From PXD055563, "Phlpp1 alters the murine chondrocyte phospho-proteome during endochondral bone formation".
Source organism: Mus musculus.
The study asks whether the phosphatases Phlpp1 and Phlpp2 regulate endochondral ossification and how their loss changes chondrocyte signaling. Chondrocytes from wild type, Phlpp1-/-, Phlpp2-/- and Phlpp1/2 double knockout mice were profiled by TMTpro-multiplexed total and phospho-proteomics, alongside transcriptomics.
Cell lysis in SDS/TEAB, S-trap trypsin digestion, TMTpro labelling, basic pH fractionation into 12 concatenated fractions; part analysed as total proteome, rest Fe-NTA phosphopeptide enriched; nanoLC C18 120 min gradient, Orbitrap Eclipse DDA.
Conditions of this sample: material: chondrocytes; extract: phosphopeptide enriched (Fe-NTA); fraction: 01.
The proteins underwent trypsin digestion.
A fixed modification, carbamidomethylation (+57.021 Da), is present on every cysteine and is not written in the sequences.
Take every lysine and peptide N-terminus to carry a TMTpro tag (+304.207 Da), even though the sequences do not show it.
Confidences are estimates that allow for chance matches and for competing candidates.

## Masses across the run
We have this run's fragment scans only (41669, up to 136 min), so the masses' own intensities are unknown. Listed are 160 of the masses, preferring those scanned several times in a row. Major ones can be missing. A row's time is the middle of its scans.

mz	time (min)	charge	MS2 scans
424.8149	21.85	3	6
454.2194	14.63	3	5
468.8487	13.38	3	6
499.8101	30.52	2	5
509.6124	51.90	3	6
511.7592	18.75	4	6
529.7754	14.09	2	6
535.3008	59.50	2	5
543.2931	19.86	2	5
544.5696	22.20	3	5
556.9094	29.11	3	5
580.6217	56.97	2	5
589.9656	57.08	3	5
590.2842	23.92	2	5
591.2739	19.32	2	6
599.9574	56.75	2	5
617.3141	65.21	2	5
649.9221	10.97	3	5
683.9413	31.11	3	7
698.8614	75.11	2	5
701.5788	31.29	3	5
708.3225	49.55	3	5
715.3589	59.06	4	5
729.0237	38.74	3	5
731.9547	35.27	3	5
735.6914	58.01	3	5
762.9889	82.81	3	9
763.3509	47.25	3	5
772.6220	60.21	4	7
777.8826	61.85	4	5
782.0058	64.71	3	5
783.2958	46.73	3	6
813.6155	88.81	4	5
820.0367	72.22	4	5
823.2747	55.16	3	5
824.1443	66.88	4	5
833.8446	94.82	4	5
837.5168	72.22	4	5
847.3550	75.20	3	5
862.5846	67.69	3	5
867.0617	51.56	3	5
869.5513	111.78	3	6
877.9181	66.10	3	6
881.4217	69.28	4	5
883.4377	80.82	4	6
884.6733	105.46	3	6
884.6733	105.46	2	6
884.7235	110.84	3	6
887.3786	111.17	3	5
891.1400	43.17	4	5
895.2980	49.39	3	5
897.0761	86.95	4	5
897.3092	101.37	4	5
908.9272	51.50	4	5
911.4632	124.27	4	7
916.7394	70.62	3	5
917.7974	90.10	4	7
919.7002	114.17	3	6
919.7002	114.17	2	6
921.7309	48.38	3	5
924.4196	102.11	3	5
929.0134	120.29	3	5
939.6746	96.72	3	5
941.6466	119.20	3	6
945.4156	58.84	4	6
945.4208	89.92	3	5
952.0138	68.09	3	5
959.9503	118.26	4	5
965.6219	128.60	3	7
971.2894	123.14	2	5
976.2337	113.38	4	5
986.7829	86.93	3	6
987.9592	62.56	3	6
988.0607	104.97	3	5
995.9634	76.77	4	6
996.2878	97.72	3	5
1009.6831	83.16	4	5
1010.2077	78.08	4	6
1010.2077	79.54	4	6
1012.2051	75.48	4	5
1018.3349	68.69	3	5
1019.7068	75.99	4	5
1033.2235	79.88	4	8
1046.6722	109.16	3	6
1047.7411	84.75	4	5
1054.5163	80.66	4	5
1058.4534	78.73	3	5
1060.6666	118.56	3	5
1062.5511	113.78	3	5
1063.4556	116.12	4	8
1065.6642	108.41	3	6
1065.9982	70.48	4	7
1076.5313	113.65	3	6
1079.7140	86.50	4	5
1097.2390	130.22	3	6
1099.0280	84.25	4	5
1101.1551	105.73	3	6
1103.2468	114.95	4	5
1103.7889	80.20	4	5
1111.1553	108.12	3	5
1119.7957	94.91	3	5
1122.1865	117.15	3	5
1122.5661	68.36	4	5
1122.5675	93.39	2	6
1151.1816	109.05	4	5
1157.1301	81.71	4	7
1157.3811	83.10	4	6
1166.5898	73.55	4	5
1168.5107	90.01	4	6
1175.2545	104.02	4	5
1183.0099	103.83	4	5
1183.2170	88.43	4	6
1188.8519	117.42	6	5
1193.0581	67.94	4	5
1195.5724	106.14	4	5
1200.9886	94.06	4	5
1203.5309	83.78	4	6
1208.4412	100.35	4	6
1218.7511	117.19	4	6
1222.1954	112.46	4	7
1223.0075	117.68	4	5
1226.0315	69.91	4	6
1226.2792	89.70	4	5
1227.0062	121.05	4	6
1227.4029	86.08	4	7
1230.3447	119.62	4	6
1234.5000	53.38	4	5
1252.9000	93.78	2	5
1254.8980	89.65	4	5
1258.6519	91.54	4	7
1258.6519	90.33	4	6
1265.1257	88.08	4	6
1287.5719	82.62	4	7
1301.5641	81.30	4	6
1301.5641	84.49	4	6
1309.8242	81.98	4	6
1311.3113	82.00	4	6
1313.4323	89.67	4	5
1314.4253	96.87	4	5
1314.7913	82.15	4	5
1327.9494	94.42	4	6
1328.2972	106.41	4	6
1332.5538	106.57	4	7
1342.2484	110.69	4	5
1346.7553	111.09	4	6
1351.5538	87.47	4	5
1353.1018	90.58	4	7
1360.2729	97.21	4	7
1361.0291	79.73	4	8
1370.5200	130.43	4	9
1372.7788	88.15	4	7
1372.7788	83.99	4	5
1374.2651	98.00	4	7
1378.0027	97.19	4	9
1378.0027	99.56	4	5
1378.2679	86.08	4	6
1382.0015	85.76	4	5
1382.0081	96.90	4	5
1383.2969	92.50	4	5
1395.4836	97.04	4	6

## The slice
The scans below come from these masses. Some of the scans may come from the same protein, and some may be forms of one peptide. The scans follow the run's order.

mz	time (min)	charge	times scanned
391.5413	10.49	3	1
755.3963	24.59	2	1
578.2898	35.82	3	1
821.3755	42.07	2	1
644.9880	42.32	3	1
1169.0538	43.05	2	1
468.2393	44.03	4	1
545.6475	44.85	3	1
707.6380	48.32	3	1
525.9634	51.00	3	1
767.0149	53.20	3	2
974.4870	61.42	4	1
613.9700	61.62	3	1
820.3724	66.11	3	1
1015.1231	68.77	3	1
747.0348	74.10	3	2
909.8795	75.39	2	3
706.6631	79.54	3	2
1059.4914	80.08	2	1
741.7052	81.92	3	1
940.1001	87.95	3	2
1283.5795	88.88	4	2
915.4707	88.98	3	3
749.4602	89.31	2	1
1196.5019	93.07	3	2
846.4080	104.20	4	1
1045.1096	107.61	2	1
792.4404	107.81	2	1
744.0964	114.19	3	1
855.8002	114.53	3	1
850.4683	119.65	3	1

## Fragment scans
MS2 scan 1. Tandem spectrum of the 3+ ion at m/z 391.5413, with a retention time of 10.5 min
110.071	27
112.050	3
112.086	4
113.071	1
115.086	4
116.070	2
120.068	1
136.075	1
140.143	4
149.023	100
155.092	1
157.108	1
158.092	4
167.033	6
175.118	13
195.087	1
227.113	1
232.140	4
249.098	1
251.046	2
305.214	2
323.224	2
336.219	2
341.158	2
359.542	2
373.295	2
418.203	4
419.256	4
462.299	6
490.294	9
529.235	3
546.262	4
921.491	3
Candidate: GGAHQGEGR (confidence 99%)
Interpreted peaks: [(110.071, "imm H"), (175.118, "y1"), (490.294, "b3"), (462.299, "a3"), (232.140, "y2"), (158.092, "y1-17"), (418.203, "y4"), (112.086, "imm R-17"), (546.262, "y5"), (419.256, "b2"), (529.235, "y5-17"), (305.214, "intact tag"), (157.108, "y1-18")]

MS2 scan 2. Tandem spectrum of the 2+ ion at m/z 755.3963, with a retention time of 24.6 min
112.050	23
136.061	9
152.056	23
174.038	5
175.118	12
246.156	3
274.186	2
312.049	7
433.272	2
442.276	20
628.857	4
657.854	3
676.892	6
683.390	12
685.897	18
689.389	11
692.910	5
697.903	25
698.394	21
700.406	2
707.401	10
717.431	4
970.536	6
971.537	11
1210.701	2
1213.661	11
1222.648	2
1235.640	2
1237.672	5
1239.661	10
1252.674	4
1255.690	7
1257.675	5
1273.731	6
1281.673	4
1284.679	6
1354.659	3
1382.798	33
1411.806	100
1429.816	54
Candidate: QQRPSS(ph)PVAR (confidence 80%); or QQRPS(ph)SPVAR (confidence 10%)
Too few site-determining ions to place the modification firmly.
Interpreted peaks under the best match: [(442.276, "y4"), (175.118, "y1"), (970.536, "b6-98"), (717.431, "b3"), (246.156, "y2"), (700.406, "b3-17"), (433.272, "b1")]

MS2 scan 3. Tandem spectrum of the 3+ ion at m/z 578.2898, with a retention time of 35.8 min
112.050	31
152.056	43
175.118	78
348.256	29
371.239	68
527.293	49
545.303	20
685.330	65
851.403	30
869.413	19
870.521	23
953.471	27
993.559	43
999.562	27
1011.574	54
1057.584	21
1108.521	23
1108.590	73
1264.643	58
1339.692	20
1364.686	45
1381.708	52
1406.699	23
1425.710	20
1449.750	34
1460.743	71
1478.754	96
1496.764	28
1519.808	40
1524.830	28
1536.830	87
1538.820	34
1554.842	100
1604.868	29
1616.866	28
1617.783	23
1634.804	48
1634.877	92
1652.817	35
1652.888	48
Candidate: ASSSSLRN(deam)S(ph)SPVR (confidence 25%)
Interpreted peaks: [(175.118, "y1"), (1108.590, "b8"), (1460.743, "b12-98"), (371.239, "y3"), (1264.643, "b10-98"), (527.293, "y5-98"), (993.559, "b7"), (348.256, "a1")]

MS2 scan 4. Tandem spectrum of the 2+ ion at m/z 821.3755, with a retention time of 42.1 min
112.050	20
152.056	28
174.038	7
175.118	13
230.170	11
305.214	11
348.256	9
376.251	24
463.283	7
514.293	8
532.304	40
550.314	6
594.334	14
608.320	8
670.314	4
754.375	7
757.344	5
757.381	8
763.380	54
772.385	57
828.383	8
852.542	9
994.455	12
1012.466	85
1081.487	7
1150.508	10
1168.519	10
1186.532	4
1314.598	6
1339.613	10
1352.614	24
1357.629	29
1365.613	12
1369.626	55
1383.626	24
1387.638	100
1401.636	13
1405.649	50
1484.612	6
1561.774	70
Candidate: ASS(ph)PSASSSSSFR (confidence 90%); or ASSPS(ph)ASSSSSFR (confidence 10%)
Too few site-determining ions to place the modification firmly.
Interpreted peaks under the best match: [(1012.466, "y10"), (772.385, "precursor-98^2"), (532.304, "b3-98"), (376.251, "b1"), (175.118, "y1"), (994.455, "y10-18"), (305.214, "intact tag"), (1168.519, "y12-98"), (348.256, "a1"), (828.383, "y8"), (1081.487, "y11-98"), (463.283, "b2"), (757.344, "y7"), (670.314, "y6")]

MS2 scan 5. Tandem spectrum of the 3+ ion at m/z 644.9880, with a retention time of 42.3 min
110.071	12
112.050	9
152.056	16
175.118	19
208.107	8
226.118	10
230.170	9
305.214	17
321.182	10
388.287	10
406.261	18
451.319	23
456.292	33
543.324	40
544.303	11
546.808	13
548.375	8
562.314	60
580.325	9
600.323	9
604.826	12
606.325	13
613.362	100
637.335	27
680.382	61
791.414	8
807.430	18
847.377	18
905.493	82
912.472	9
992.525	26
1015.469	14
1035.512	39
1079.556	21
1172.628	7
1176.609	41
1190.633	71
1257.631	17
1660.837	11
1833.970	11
Candidate: TSS(ph)PPSSPQHSPALR (confidence 75%); or TS(ph)SPPSSPQHSPALR (confidence 25%)
Too few site-determining ions to place the modification firmly.
Interpreted peaks under the best match: [(905.493, "y8"), (680.382, "y6"), (562.314, "b3-98"), (1176.609, "y11"), (543.324, "y5"), (456.292, "y4"), (637.335, "y12^2"), (992.525, "y9"), (1079.556, "y10"), (175.118, "y1"), (406.261, "b1"), (305.214, "intact tag"), (110.071, "imm H"), (226.118, "PQ internal"), (791.414, "y7-17")]

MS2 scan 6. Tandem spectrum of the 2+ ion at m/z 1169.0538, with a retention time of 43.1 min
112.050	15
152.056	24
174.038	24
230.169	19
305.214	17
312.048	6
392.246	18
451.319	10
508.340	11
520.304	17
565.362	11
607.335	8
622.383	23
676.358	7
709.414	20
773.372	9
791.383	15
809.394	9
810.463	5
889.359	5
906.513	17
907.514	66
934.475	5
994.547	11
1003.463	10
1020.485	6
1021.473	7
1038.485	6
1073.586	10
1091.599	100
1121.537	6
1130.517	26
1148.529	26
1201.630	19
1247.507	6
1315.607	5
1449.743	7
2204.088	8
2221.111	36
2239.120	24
Candidate: no confident match

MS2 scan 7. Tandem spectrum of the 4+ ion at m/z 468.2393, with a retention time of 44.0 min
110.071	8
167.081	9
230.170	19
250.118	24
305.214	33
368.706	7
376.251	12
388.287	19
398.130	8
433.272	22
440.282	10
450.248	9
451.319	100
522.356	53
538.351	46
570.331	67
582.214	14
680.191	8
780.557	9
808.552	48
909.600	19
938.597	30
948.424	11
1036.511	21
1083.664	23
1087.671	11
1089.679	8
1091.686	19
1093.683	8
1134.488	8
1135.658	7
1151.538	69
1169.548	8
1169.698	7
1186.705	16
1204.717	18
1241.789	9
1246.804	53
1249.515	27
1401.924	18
Candidate: GAHPS(ph)GGADDVAK (confidence 98%)
Interpreted peaks: [(451.319, "y1"), (1151.538, "b10-98"), (570.331, "b3"), (522.356, "y2"), (305.214, "intact tag"), (1249.515, "b10"), (433.272, "b2"), (1036.511, "b9-98"), (948.424, "b7"), (110.071, "imm H"), (1134.488, "b9"), (368.706, "b5-98^2")]

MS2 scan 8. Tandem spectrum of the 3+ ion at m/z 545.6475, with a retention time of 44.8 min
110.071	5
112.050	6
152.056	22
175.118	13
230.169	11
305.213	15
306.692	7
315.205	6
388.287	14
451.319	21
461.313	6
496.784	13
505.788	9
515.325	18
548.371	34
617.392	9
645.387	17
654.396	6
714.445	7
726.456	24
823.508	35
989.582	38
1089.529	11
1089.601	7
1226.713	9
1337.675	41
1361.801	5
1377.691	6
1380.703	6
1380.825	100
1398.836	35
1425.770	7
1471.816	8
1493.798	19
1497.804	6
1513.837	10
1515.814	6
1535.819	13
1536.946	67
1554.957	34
Candidate: RAPPPPS(ph)PK (confidence 99%)
Interpreted peaks: [(989.582, "b7-98"), (823.508, "b5"), (548.371, "y2"), (726.456, "b4"), (451.319, "y1"), (515.325, "b2-17"), (305.213, "intact tag"), (617.392, "y3-98"), (714.445, "y4-98"), (306.692, "b3-17^2"), (315.205, "b3^2"), (461.313, "b1")]

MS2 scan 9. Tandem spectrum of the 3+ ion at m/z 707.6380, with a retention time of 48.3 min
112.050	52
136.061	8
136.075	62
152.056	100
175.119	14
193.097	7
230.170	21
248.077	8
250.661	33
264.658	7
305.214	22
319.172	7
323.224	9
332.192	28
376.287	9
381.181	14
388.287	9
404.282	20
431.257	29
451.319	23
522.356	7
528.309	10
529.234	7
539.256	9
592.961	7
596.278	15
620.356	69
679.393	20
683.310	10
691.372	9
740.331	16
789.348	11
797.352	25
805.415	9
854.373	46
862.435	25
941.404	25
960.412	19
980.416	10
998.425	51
Candidate: GS(ph)PYGGGYGSGGGSGGYGSR (confidence 99%)
Interpreted peaks: [(136.075, "imm Y"), (998.425, "y12"), (854.373, "y10"), (431.257, "b2-98"), (941.404, "y11"), (797.352, "y9"), (862.435, "b7-98"), (305.214, "intact tag"), (960.412, "b7"), (740.331, "y8"), (596.278, "y6"), (175.119, "y1"), (789.348, "b4"), (528.309, "b3-98"), (683.310, "y7"), (980.416, "y12-18"), (805.415, "b6-98"), (539.256, "y5"), (691.372, "b4-98"), (319.172, "y3"), (529.234, "b2")]

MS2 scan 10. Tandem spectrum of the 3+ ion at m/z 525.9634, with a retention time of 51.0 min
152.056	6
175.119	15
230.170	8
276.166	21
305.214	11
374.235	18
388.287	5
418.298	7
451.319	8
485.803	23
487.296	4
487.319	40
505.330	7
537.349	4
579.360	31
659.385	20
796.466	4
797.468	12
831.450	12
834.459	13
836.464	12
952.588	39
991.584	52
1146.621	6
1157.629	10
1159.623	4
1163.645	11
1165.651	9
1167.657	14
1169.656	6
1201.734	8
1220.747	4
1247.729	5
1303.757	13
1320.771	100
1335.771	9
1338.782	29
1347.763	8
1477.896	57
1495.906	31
Candidate: LS(ph)PGKETR (confidence 99%)
Interpreted peaks: [(991.584, "y6"), (487.319, "b2-98"), (276.166, "y2"), (175.119, "y1"), (305.214, "intact tag"), (418.298, "b1"), (537.349, "b5-98^2"), (487.296, "y6-18^2")]

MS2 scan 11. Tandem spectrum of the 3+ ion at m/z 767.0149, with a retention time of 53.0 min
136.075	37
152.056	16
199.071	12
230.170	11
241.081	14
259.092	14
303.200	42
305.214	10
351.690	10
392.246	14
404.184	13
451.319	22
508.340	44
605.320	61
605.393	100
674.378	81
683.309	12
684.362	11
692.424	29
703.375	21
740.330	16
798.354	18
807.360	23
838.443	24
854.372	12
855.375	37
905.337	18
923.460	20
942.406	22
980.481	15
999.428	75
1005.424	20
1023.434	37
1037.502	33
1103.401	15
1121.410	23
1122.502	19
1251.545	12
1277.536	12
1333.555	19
Candidate: ST(ph)CGDSEVEEESPGK (confidence 95%); or S(ph)TCGDSEVEEESPGK (confidence 5%)
Too few site-determining ions to place the modification firmly.
Interpreted peaks under the best match: [(605.393, "y3"), (508.340, "y2"), (303.200, "y3^2"), (855.375, "y13-17^2"), (1023.434, "b7-98"), (692.424, "y4"), (807.360, "b5-98"), (1121.410, "b7"), (451.319, "y1"), (1122.502, "b8-98"), (905.337, "b5"), (1103.401, "b7-18"), (392.246, "b1"), (259.092, "EE internal"), (241.081, "EE-18 internal"), (1251.545, "b9-98"), (305.214, "intact tag")]

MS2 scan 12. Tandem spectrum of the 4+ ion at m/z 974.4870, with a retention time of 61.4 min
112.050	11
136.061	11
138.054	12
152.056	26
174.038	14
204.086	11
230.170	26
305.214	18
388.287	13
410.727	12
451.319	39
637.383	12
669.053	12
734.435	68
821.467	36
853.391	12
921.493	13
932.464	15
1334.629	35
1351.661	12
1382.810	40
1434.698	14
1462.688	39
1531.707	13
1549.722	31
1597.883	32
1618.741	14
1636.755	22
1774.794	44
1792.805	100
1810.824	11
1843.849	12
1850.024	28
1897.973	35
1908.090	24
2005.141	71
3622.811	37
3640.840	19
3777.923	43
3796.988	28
Candidate: TREEEPCQQSSS(ph)SPPLVTDKESPGEK (confidence 50%); or TREEEPCQQSSSS(ph)PPLVTDKESPGEK (confidence 40%)
Too few site-determining ions to place the modification firmly.
Interpreted peaks under the best match: [(1792.805, "b13-98"), (2005.141, "y13"), (734.435, "y4"), (1382.810, "y7"), (451.319, "y1"), (1462.688, "b9"), (821.467, "y5"), (1334.629, "b8"), (1549.722, "b10"), (1908.090, "y12"), (1636.755, "b11"), (305.214, "intact tag"), (932.464, "b5-17"), (1618.741, "b11-18"), (1434.698, "a9"), (1531.707, "b10-18"), (637.383, "y3"), (853.391, "b12-98^2"), (669.053, "y13^3"), (410.727, "b4^2")]

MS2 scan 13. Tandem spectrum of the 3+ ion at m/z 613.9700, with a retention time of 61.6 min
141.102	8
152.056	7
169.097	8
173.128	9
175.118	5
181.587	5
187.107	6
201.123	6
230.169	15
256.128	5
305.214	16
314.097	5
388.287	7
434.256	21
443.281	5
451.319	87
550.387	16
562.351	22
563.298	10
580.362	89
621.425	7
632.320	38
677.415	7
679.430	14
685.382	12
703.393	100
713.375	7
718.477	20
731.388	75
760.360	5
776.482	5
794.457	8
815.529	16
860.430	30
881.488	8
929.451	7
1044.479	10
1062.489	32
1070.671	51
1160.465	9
Candidate: EES(ph)VESDVEK with an M+1 precursor (confidence 99%)
Interpreted peaks: [(580.362, "y2"), (451.319, "y1"), (731.388, "b4-98"), (632.320, "b3-98"), (1062.489, "b7-98"), (860.430, "b5-98"), (562.351, "y2-18"), (434.256, "b1"), (305.214, "intact tag"), (679.430, "y3"), (563.298, "b2"), (1160.465, "b7"), (881.488, "y5"), (794.457, "y4")]

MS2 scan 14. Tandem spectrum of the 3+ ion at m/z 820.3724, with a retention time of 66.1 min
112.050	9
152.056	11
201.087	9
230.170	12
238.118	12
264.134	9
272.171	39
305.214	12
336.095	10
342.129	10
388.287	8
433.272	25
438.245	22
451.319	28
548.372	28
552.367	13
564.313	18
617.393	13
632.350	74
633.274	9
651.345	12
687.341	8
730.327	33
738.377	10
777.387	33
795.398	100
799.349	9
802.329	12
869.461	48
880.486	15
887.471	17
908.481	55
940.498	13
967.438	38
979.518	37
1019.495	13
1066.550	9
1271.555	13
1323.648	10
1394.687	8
Candidate: QMSSGLASGAEAPAS(ph)PPPS(ph)PR (confidence 99%)
Interpreted peaks: [(795.398, "b5"), (632.350, "y6-98"), (908.481, "b6"), (272.171, "y2"), (967.438, "y9-98"), (979.518, "b7"), (730.327, "y6"), (777.387, "b5-18"), (433.272, "b1"), (438.245, "y4-98"), (564.313, "b2"), (880.486, "a6"), (651.345, "b3"), (305.214, "intact tag"), (738.377, "b4"), (1323.648, "b11"), (336.095, "PAS(ph) internal"), (1066.550, "b8"), (633.274, "y5"), (201.087, "AE internal"), (799.349, "y7-98"), (1394.687, "b12")]

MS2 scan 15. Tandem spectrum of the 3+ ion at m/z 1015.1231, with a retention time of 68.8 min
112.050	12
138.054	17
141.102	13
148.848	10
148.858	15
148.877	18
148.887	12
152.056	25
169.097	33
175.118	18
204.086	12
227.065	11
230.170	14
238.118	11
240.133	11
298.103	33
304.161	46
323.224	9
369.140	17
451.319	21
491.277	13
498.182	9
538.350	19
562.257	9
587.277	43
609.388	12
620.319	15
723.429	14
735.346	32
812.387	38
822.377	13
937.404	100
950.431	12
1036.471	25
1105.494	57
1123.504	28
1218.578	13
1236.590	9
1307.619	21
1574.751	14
Candidate: GEEDSDVSLAPAVQQM(ox)SS(ph)PQPADER (confidence 80%); or GEEDSDVSLAPAVQQM(ox)S(ph)SPQPADER (confidence 15%)
Too few site-determining ions to place the modification firmly.
Interpreted peaks under the best match: [(937.404, "b6"), (1105.494, "b8-18"), (304.161, "y2"), (587.277, "y5"), (812.387, "y7"), (169.097, "AP internal"), (735.346, "b4"), (1123.504, "b8"), (1036.471, "b7"), (1307.619, "b10"), (175.118, "y1"), (620.319, "b3"), (491.277, "b2"), (1218.578, "b9-18"), (141.102, "AP-28 internal"), (822.377, "b5"), (240.133, "APA internal"), (1236.590, "b9")]

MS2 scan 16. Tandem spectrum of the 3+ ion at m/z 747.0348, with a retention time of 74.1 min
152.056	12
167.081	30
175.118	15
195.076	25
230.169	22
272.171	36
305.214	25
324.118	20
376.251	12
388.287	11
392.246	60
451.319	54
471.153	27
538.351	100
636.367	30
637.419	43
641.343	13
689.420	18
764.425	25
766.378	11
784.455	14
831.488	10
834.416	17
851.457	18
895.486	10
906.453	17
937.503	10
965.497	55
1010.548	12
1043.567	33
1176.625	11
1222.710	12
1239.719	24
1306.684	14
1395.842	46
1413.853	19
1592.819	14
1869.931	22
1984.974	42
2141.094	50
Candidate: SPFQSNPS(ph)PEM(ox)VSK (confidence 99%)
Interpreted peaks: [(538.351, "y2"), (392.246, "b1"), (965.497, "b6"), (451.319, "y1"), (637.419, "y3"), (636.367, "b3"), (764.425, "b4"), (305.214, "intact tag"), (851.457, "b5"), (784.455, "y4"), (1010.548, "y6"), (1176.625, "y8-98"), (937.503, "a6"), (895.486, "y5-18")]

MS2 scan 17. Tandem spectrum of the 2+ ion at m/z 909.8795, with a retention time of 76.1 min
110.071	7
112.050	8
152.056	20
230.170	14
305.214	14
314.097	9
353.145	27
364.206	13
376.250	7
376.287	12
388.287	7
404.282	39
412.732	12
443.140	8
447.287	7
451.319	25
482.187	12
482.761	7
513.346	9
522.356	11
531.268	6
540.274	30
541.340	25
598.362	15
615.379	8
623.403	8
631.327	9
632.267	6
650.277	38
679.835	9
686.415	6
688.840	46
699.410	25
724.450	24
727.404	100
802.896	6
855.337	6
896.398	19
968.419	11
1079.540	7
Candidate: VHGEPAS(ph)DLS(ph)DID (confidence 99%)
Interpreted peaks: [(727.404, "b4"), (404.282, "b1"), (540.274, "b8-98^2"), (541.340, "b2"), (699.410, "a4"), (598.362, "b3"), (305.214, "intact tag"), (376.287, "a1"), (513.346, "a2"), (110.071, "imm H"), (1079.540, "b8-98"), (482.761, "b7-98^2")]

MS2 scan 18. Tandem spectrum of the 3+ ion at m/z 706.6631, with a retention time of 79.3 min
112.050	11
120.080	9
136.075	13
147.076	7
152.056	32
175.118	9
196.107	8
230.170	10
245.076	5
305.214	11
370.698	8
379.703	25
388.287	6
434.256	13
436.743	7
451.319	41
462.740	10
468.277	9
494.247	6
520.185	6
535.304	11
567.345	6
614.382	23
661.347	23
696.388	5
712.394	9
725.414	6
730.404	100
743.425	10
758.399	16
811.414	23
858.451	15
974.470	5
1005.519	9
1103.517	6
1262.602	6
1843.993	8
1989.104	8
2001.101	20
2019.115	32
Candidate: ETGS(ph)PPCFDEYK (confidence 99%)
Interpreted peaks: [(451.319, "y1"), (661.347, "b4-98"), (614.382, "y2"), (758.399, "b5-98"), (858.451, "y4"), (434.256, "b1"), (136.075, "imm Y"), (535.304, "b2"), (305.214, "intact tag"), (743.425, "y3"), (120.080, "imm F"), (1005.519, "y5"), (725.414, "y3-18"), (1262.602, "y7"), (520.185, "PCFD internal")]

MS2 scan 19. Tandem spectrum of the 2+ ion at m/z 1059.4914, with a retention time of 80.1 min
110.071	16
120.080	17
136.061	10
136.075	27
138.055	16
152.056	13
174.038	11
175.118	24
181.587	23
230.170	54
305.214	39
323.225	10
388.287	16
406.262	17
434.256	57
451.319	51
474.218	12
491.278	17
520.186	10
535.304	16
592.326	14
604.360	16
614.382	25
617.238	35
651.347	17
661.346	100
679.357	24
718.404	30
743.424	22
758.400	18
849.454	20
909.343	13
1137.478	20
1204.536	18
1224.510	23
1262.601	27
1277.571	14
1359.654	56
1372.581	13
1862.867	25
The same neutral mass as scan 18, at another charge. The peaks in common include scan 18's b1, b2, y1, y2, y3 and y7.
Candidate: ETGS(ph)PPCFDEYK (confidence 99%)
Interpreted peaks: [(661.346, "b4-98"), (434.256, "b1"), (1359.654, "y8"), (451.319, "y1"), (305.214, "intact tag"), (617.238, "PPCFD internal"), (136.075, "imm Y"), (1262.601, "y7"), (614.382, "y2"), (743.424, "y3"), (758.400, "b5-98"), (120.080, "imm F"), (406.262, "a1"), (535.304, "b2"), (592.326, "b3"), (1277.571, "b9-98"), (520.186, "PCFD internal")]

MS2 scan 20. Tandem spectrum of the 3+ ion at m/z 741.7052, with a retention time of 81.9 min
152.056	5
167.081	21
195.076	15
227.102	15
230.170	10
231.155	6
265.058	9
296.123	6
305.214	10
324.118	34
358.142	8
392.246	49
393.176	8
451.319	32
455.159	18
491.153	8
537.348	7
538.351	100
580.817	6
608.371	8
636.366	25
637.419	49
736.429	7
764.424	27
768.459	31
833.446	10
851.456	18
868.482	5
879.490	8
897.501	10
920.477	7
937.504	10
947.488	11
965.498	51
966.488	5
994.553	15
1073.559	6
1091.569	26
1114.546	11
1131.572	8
Compared with scan 16, the neutral mass is about 15.99 Da lighter. Recurring here: scan 16's b1, b3, b4, b5, b6, y1, y2 and y3. Moved by the same mass: that scan's y4 to 768.459, y6 to 994.553.
Candidate: SPFQSNPS(ph)PEMVSK (confidence 99%)
Interpreted peaks: [(538.351, "y2"), (965.498, "b6"), (392.246, "b1"), (637.419, "y3"), (451.319, "y1"), (768.459, "y4"), (764.424, "b4"), (636.366, "b3"), (851.456, "b5"), (994.553, "y6"), (227.102, "PE internal"), (947.488, "b6-18"), (833.446, "b5-18"), (937.504, "a6"), (897.501, "y5"), (305.214, "intact tag"), (265.058, "PS(ph) internal"), (608.371, "a3"), (879.490, "y5-18"), (1131.572, "b8-98"), (358.142, "PEM internal"), (491.153, "PS(ph)PE internal"), (736.429, "a4"), (580.817, "y8-98^2")]

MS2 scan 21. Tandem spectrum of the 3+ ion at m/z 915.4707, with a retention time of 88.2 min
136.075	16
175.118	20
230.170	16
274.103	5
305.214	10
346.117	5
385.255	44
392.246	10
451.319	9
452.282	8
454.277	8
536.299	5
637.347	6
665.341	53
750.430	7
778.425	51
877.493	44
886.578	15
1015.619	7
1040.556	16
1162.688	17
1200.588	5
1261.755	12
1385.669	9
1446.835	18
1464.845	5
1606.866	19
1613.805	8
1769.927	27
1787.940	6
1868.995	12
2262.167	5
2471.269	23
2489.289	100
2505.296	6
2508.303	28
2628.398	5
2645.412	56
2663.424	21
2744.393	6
Candidate: SSGEIVYCGQVFEKS(ph)PLR (confidence 99%)
Interpreted peaks: [(665.341, "b4"), (778.425, "b5"), (877.493, "b6"), (385.255, "y3"), (1769.927, "y12-98"), (175.118, "y1"), (1606.866, "y11-98"), (1446.835, "y10-98"), (1162.688, "y7-98"), (136.075, "imm Y"), (1040.556, "b7"), (886.578, "y5-98"), (1261.755, "y8-98"), (1868.995, "y13-98"), (392.246, "b1"), (305.214, "intact tag"), (1385.669, "b10"), (454.277, "y4-98"), (1613.805, "b12-18"), (1015.619, "y6-98"), (750.430, "a5"), (2744.393, "precursor"), (637.347, "a4"), (536.299, "b3"), (2262.167, "b15-98"), (1200.588, "b8"), (274.103, "SGE internal"), (346.117, "CGQ internal")]

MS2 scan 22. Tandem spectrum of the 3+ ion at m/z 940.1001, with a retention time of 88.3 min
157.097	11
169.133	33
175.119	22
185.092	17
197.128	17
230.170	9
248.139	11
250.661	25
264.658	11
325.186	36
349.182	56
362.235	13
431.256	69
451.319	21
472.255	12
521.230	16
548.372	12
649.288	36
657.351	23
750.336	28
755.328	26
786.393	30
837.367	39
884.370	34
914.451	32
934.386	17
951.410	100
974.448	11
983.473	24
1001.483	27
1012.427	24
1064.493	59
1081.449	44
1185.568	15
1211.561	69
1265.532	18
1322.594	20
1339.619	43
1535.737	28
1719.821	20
Candidate: GS(ph)PEEQSPSPVQFINSTGAGDSSR (confidence 99%)
Interpreted peaks: [(951.410, "y10"), (1211.561, "y12"), (431.256, "b2-98"), (1064.493, "y11"), (349.182, "y3"), (1081.449, "b7-18"), (1339.619, "y13"), (837.367, "y9"), (325.186, "PVQ internal"), (649.288, "y7"), (884.370, "b5"), (169.133, "PV-28 internal"), (914.451, "b6-98"), (786.393, "b5-98"), (1535.737, "y15"), (750.336, "y8"), (1001.483, "b7-98"), (755.328, "b4"), (1012.427, "b6"), (657.351, "b4-98"), (175.119, "y1"), (1322.594, "y13-17"), (1719.821, "y17"), (1265.532, "b9-18"), (934.386, "y10-17"), (197.128, "PV internal"), (185.092, "SP internal"), (521.230, "y5"), (1185.568, "b9-98"), (362.235, "b1"), (472.255, "PVQF internal"), (157.097, "SP-28 internal")]

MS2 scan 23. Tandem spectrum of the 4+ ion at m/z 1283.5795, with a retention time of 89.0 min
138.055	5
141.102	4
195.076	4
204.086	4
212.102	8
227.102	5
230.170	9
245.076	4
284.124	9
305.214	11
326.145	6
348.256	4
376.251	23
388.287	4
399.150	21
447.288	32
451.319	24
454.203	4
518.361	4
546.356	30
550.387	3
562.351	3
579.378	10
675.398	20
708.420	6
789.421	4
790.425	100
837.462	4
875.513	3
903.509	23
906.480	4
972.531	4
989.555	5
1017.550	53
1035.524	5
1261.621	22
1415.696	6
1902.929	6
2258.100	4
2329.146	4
Candidate: AAVEDINPADDPNNQGEDEFEEAEQVREENLPEES(ph)EEQK (confidence 90%)
Interpreted peaks: [(790.425, "b5"), (1017.550, "b7"), (447.288, "b2"), (546.356, "b3"), (451.319, "y1"), (903.509, "b6"), (376.251, "b1"), (1261.621, "y8-98"), (399.150, "PADD internal"), (675.398, "b4"), (305.214, "intact tag"), (579.378, "y2"), (284.124, "PAD internal"), (212.102, "NP internal"), (1415.696, "b11"), (708.420, "y3"), (326.145, "PNN internal"), (1902.929, "y13-98"), (989.555, "a7"), (227.102, "PE internal"), (1035.524, "y6-98"), (906.480, "y5-98"), (518.361, "a3"), (837.462, "y4"), (348.256, "a1"), (245.076, "ED internal"), (454.203, "PNNQ internal"), (562.351, "y2-17"), (875.513, "a6")]

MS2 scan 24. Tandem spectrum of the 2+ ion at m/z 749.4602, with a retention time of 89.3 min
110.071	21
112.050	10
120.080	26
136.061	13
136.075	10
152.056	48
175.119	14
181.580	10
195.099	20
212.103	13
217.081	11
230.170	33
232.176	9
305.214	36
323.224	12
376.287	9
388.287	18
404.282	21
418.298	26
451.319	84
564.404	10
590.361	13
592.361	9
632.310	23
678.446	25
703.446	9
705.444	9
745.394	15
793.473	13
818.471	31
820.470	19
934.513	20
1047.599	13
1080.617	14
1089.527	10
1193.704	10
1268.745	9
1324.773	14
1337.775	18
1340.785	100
Candidate: LSSLDNLK (confidence 99%)
Interpreted peaks: [(451.319, "y1"), (305.214, "intact tag"), (418.298, "b1"), (678.446, "y3"), (934.513, "b6"), (820.470, "b5"), (1080.617, "y7"), (1047.599, "b7"), (793.473, "y4"), (564.404, "y2"), (705.444, "b4"), (592.361, "b3")]
Likely also present: VWLDPNETNEIANANSR (3+, m/z 749.72): y1 175.119, b2 590.361, y6 632.310, b3 703.446, y7 745.394, b4 818.471, y10 1089.527

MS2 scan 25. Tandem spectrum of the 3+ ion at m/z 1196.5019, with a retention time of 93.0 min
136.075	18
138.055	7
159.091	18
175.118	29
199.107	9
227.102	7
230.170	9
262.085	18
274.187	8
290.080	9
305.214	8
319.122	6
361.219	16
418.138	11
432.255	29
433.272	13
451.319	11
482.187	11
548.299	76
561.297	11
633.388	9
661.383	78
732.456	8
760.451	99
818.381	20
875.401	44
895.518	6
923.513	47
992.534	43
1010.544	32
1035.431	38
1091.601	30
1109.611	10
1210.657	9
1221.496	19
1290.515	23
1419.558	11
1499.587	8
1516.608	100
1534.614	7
Candidate: QDIVYSVTCEQCWPES(ph)GECGPCEASVR (confidence 99%)
Interpreted peaks: [(1516.608, "y14-98"), (760.451, "b4"), (661.383, "b3"), (548.299, "b2"), (923.513, "b5"), (875.401, "y8"), (992.534, "b6-18"), (1035.431, "y9"), (1010.544, "b6"), (1091.601, "b7-18"), (432.255, "y4"), (175.118, "y1"), (1290.515, "y12-98"), (818.381, "y7"), (1221.496, "y11"), (159.091, "imm W"), (262.085, "TC internal"), (136.075, "imm Y"), (361.219, "y3"), (433.272, "b1"), (1419.558, "y13-98"), (418.138, "CEQ internal"), (561.297, "y5"), (1109.611, "b7"), (633.388, "a3"), (290.080, "CE internal"), (1210.657, "b8"), (199.107, "PE-28 internal"), (305.214, "intact tag"), (274.187, "y2"), (732.456, "a4"), (227.102, "PE internal"), (895.518, "a5")]

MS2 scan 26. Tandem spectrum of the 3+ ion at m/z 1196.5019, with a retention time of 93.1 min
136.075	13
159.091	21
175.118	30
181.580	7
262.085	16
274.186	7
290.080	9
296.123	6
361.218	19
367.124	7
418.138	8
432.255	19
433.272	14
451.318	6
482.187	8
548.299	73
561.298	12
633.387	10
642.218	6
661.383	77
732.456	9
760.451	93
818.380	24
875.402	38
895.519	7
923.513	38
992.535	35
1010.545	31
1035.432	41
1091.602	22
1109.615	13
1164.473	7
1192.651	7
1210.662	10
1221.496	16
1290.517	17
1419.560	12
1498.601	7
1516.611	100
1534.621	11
Same precursor as scan 25 and at about the same time. Recurring here: that scan's y2, y3, y4, y5, y7, y8, y9 and y11.
Candidate: QDIVYSVTCEQCWPES(ph)GECGPCEASVR (confidence 99%)
Interpreted peaks: [(1516.611, "y14-98"), (760.451, "b4"), (661.383, "b3"), (548.299, "b2"), (1035.432, "y9"), (875.402, "y8"), (923.513, "b5"), (992.535, "b6-18"), (1010.545, "b6"), (175.118, "y1"), (818.380, "y7"), (1091.602, "b7-18"), (159.091, "imm W"), (361.218, "y3"), (432.255, "y4"), (1290.517, "y12-98"), (262.085, "TC internal"), (1221.496, "y11"), (433.272, "b1"), (136.075, "imm Y"), (1109.615, "b7"), (561.298, "y5"), (1419.560, "y13-98"), (1210.662, "b8"), (633.387, "a3"), (290.080, "CE internal"), (732.456, "a4"), (418.138, "CEQ internal"), (1192.651, "b8-18"), (274.186, "y2"), (895.519, "a5"), (1164.473, "y10")]

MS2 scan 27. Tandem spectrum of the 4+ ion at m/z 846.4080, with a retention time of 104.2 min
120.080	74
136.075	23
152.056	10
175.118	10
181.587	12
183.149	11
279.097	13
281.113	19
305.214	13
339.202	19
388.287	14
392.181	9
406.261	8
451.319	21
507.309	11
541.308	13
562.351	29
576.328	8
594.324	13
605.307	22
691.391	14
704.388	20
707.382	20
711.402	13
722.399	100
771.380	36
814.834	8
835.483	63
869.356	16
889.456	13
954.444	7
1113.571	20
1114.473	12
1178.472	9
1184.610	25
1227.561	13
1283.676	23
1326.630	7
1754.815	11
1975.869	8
Candidate: TTSQLYDAVPIQSSVVLCSCPS(ph)PSM(ox)VR (confidence 90%)
Interpreted peaks: [(722.399, "b4"), (835.483, "b5"), (771.380, "y7-98"), (1184.610, "b8"), (1283.676, "b9"), (136.075, "imm Y"), (605.307, "y5"), (704.388, "b4-18"), (1113.571, "b7"), (339.202, "PIQ internal"), (869.356, "y7"), (541.308, "y5-64"), (279.097, "YD internal"), (305.214, "intact tag"), (507.309, "b2"), (175.118, "y1"), (392.181, "LYD internal"), (1178.472, "y10-98"), (576.328, "b3-18"), (406.261, "b1")]

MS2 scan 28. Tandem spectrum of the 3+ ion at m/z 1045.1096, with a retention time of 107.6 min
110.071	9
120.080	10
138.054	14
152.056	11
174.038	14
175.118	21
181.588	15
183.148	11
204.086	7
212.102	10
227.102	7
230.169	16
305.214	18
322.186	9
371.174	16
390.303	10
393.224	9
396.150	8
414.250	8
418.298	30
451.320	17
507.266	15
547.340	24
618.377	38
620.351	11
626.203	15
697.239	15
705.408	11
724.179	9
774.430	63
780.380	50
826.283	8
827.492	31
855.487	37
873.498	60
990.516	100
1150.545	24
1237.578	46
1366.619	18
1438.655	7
Candidate: LEASS(ph)VPNS(ph)DDDAESCPICLNAFR with an M+2 precursor (confidence 98%)
Interpreted peaks: [(990.516, "y8"), (774.430, "b5-98"), (873.498, "b6-98"), (780.380, "y6"), (1237.578, "y10"), (618.377, "b3"), (418.298, "b1"), (1150.545, "y9"), (547.340, "b2"), (175.118, "y1"), (305.214, "intact tag"), (1366.619, "y11"), (371.174, "CPI internal"), (507.266, "y4"), (620.351, "y5"), (705.408, "b4"), (212.102, "PN internal"), (120.080, "imm F"), (390.303, "a1"), (724.179, "PNS(ph)DDD internal"), (322.186, "y2"), (393.224, "y3")]

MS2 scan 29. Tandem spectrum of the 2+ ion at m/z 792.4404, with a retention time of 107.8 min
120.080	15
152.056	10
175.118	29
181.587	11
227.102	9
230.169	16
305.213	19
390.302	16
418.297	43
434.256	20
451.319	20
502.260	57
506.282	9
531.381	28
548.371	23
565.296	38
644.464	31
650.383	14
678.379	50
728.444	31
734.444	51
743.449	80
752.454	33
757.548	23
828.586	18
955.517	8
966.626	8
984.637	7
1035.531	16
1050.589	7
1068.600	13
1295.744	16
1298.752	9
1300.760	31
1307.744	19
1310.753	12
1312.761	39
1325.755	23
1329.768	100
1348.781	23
Candidate: LLLLASS(ph)PTER (confidence 90%); or LLLLAS(ph)SPTER (confidence 10%)
Too few site-determining ions to place the modification firmly.
Interpreted peaks under the best match: [(743.449, "precursor-98^2"), (502.260, "y4"), (418.297, "b1"), (644.464, "b3"), (175.118, "y1"), (531.381, "b2"), (757.548, "b4"), (305.213, "intact tag"), (828.586, "b5"), (390.302, "a1"), (1068.600, "y10-98"), (955.517, "y9-98"), (984.637, "b7-98")]

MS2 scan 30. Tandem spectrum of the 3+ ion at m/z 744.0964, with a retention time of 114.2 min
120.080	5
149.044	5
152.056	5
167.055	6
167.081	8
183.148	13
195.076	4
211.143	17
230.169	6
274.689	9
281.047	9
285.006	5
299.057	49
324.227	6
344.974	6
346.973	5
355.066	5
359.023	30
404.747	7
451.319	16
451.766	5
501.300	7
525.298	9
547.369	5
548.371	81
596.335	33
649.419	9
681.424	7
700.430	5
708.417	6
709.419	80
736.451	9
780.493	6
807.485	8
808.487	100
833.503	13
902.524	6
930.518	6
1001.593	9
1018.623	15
Candidate: GYALVPIIVS(ph)PSTPK (confidence 99%)
Interpreted peaks: [(808.487, "b5"), (548.371, "y2"), (709.419, "b4"), (596.335, "b3"), (211.143, "PI internal"), (451.319, "y1"), (1018.623, "b7"), (183.148, "PI-28 internal"), (833.503, "y5"), (1001.593, "y7-98"), (649.419, "y3"), (736.451, "y4"), (274.689, "y2^2"), (525.298, "b2"), (681.424, "a4"), (501.300, "y7-98^2"), (324.227, "PII internal"), (780.493, "a5"), (902.524, "y6-98"), (451.766, "y6-98^2")]

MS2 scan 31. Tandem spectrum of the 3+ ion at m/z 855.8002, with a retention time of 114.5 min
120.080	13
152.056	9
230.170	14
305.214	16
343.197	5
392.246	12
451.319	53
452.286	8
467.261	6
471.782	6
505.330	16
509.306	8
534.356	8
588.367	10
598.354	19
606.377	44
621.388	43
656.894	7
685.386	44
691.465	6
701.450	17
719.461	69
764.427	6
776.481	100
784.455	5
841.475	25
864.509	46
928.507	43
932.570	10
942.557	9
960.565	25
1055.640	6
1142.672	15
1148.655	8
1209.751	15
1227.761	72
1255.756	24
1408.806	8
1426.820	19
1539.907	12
Candidate: SLTLGPSLS(ph)LGNISGVSM(ox)K (confidence 80%); or SLTLGPS(ph)LSLGNISGVSM(ox)K (confidence 20%)
Too few site-determining ions to place the modification firmly.
Interpreted peaks under the best match: [(776.481, "b5"), (719.461, "b4"), (451.319, "y1"), (864.509, "y6-64"), (685.386, "y3"), (606.377, "b3"), (621.388, "y3-64"), (928.507, "y6"), (841.475, "y5"), (960.565, "b7"), (1255.756, "b10-98"), (1426.820, "b12-98"), (598.354, "y2"), (701.450, "b4-18"), (305.214, "intact tag"), (505.330, "b2"), (1142.672, "b9-98"), (392.246, "b1"), (1539.907, "b13-98"), (932.570, "a7"), (588.367, "b3-18"), (942.557, "b7-18"), (534.356, "y2-64"), (1148.655, "y9-64"), (1055.640, "b8-18"), (691.465, "a4"), (343.197, "y3^2"), (784.455, "y4")]

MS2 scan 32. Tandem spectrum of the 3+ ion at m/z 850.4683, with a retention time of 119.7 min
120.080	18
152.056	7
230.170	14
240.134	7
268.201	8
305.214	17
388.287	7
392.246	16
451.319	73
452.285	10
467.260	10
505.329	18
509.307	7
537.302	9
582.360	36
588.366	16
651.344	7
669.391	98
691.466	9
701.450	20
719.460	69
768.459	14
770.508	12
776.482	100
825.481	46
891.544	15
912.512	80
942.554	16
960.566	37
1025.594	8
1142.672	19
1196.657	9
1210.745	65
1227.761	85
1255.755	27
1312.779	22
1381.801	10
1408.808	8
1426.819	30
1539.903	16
Candidate: SLTLGPSLS(ph)LGNISGVSMK (confidence 95%)
Interpreted peaks: [(776.482, "b5"), (669.391, "y3"), (912.512, "y6"), (451.319, "y1"), (719.460, "b4"), (825.481, "y5"), (960.566, "b7"), (582.360, "y2"), (1426.819, "b12-98"), (1255.755, "b10-98"), (1312.779, "b11-98"), (701.450, "b4-18"), (1142.672, "b9-98"), (505.329, "b2"), (305.214, "intact tag"), (1539.903, "b13-98"), (588.366, "b3-18"), (392.246, "b1"), (942.554, "b7-18"), (768.459, "y4"), (1196.657, "y9"), (691.466, "a4"), (1025.594, "y7")]

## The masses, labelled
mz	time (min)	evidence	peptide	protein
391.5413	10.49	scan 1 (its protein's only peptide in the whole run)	GGAHQGEGR	Loxl3 (rests on one peptide)
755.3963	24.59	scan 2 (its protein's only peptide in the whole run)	QQRPSS(ph)PVAR (site uncertain)	Rnf6 (rests on one peptide)
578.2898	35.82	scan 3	ASSSSLRN(deam)S(ph)SPVR (only a guess)	Prdm2, if the peptide is right
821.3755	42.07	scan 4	ASS(ph)PSASSSSSFR (site uncertain)	Zc3h3
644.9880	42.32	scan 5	TSS(ph)PPSSPQHSPALR (site uncertain)	Prdm2
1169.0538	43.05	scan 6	unknown	-
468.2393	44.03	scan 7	GAHPS(ph)GGADDVAK	Ckap4
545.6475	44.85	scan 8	RAPPPPS(ph)PK	Cobl
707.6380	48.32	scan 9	GS(ph)PYGGGYGSGGGSGGYGSR	Hnrnpa3
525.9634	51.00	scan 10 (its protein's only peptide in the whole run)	LS(ph)PGKETR	Itprid2 (rests on one peptide)
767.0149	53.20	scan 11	ST(ph)CGDSEVEEESPGK (site uncertain)	Brd1
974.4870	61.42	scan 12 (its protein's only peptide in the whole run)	TREEEPCQQSSS(ph)SPPLVTDKESPGEK (site uncertain)	Pom121 (rests on one peptide)
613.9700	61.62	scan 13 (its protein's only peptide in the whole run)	EES(ph)VESDVEK with an M+1 precursor	Itprid2 (rests on one peptide)
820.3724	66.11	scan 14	QMSSGLASGAEAPAS(ph)PPPS(ph)PR	Zc3h3
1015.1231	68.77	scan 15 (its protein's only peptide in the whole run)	GEEDSDVSLAPAVQQM(ox)SS(ph)PQPADER (site uncertain)	Rbm20 (rests on one peptide)
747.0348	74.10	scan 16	SPFQSNPS(ph)PEM(ox)VSK	Arid4b
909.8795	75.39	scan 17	VHGEPAS(ph)DLS(ph)DID	Brd1
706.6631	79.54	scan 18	ETGS(ph)PPCFDEYK	Prdm2
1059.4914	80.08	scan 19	ETGS(ph)PPCFDEYK	Prdm2
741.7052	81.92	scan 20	SPFQSNPS(ph)PEMVSK	Arid4b
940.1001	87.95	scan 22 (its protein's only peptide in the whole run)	GS(ph)PEEQSPSPVQFINSTGAGDSSR	Cep41 (rests on one peptide)
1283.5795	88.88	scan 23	AAVEDINPADDPNNQGEDEFEEAEQVREENLPEES(ph)EEQK	Golim4
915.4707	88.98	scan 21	SSGEIVYCGQVFEKS(ph)PLR	Rpl18a
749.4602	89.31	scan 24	LSSLDNLK	Ckap4
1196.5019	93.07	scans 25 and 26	QDIVYSVTCEQCWPES(ph)GECGPCEASVR	Epha2
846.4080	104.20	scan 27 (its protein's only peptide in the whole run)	TTSQLYDAVPIQSSVVLCSCPS(ph)PSM(ox)VR	Pdpk1 (rests on one peptide)
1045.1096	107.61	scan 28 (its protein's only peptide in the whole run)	LEASS(ph)VPNS(ph)DDDAESCPICLNAFR with an M+2 precursor	Phrf1 (rests on one peptide)
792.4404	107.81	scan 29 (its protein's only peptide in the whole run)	LLLLASS(ph)PTER (site uncertain)	Arhgap29 (rests on one peptide)
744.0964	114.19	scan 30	GYALVPIIVS(ph)PSTPK	Tmf1
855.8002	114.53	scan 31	SLTLGPSLS(ph)LGNISGVSM(ox)K (site uncertain)	Cobl
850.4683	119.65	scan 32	SLTLGPSLS(ph)LGNISGVSMK	Cobl

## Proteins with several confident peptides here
- Scans 4 and 14: 2 peptides of Zinc finger CCCH domain-containing protein 3 (Zc3h3, Q8CHP0). These scans cover residues 378-390 and 837-857 of its 950 residues.
- Scans 5, 18 and 19: 2 peptides of PR domain zinc finger protein 2 (Prdm2, A2A7B5). These scans cover residues 733-747 and 789-800 of its 1709 residues. Scan 3 may belong here too.
- Scans 7 and 24: 2 peptides of Cytoskeleton-associated protein 4 (Ckap4, Q8BMK4). These scans cover residues 22-34 and 506-513 of its 575 residues.
- Scans 8, 31 and 32: 2 peptides of Protein cordon-bleu (Cobl, Q5NBX1). These scans cover residues 301-319 and 326-334 of its 1337 residues.
- Scans 10 and 13: 2 peptides of Protein ITPRID2 (Itprid2, Q922B9). These scans cover residues 638-647 and 757-764 of its 1252 residues.
- Scans 11 and 17: 2 peptides of Bromodomain-containing protein 1 (Brd1, G5E8P1). These scans cover residues 803-817 and 1046-1058 of its 1058 residues.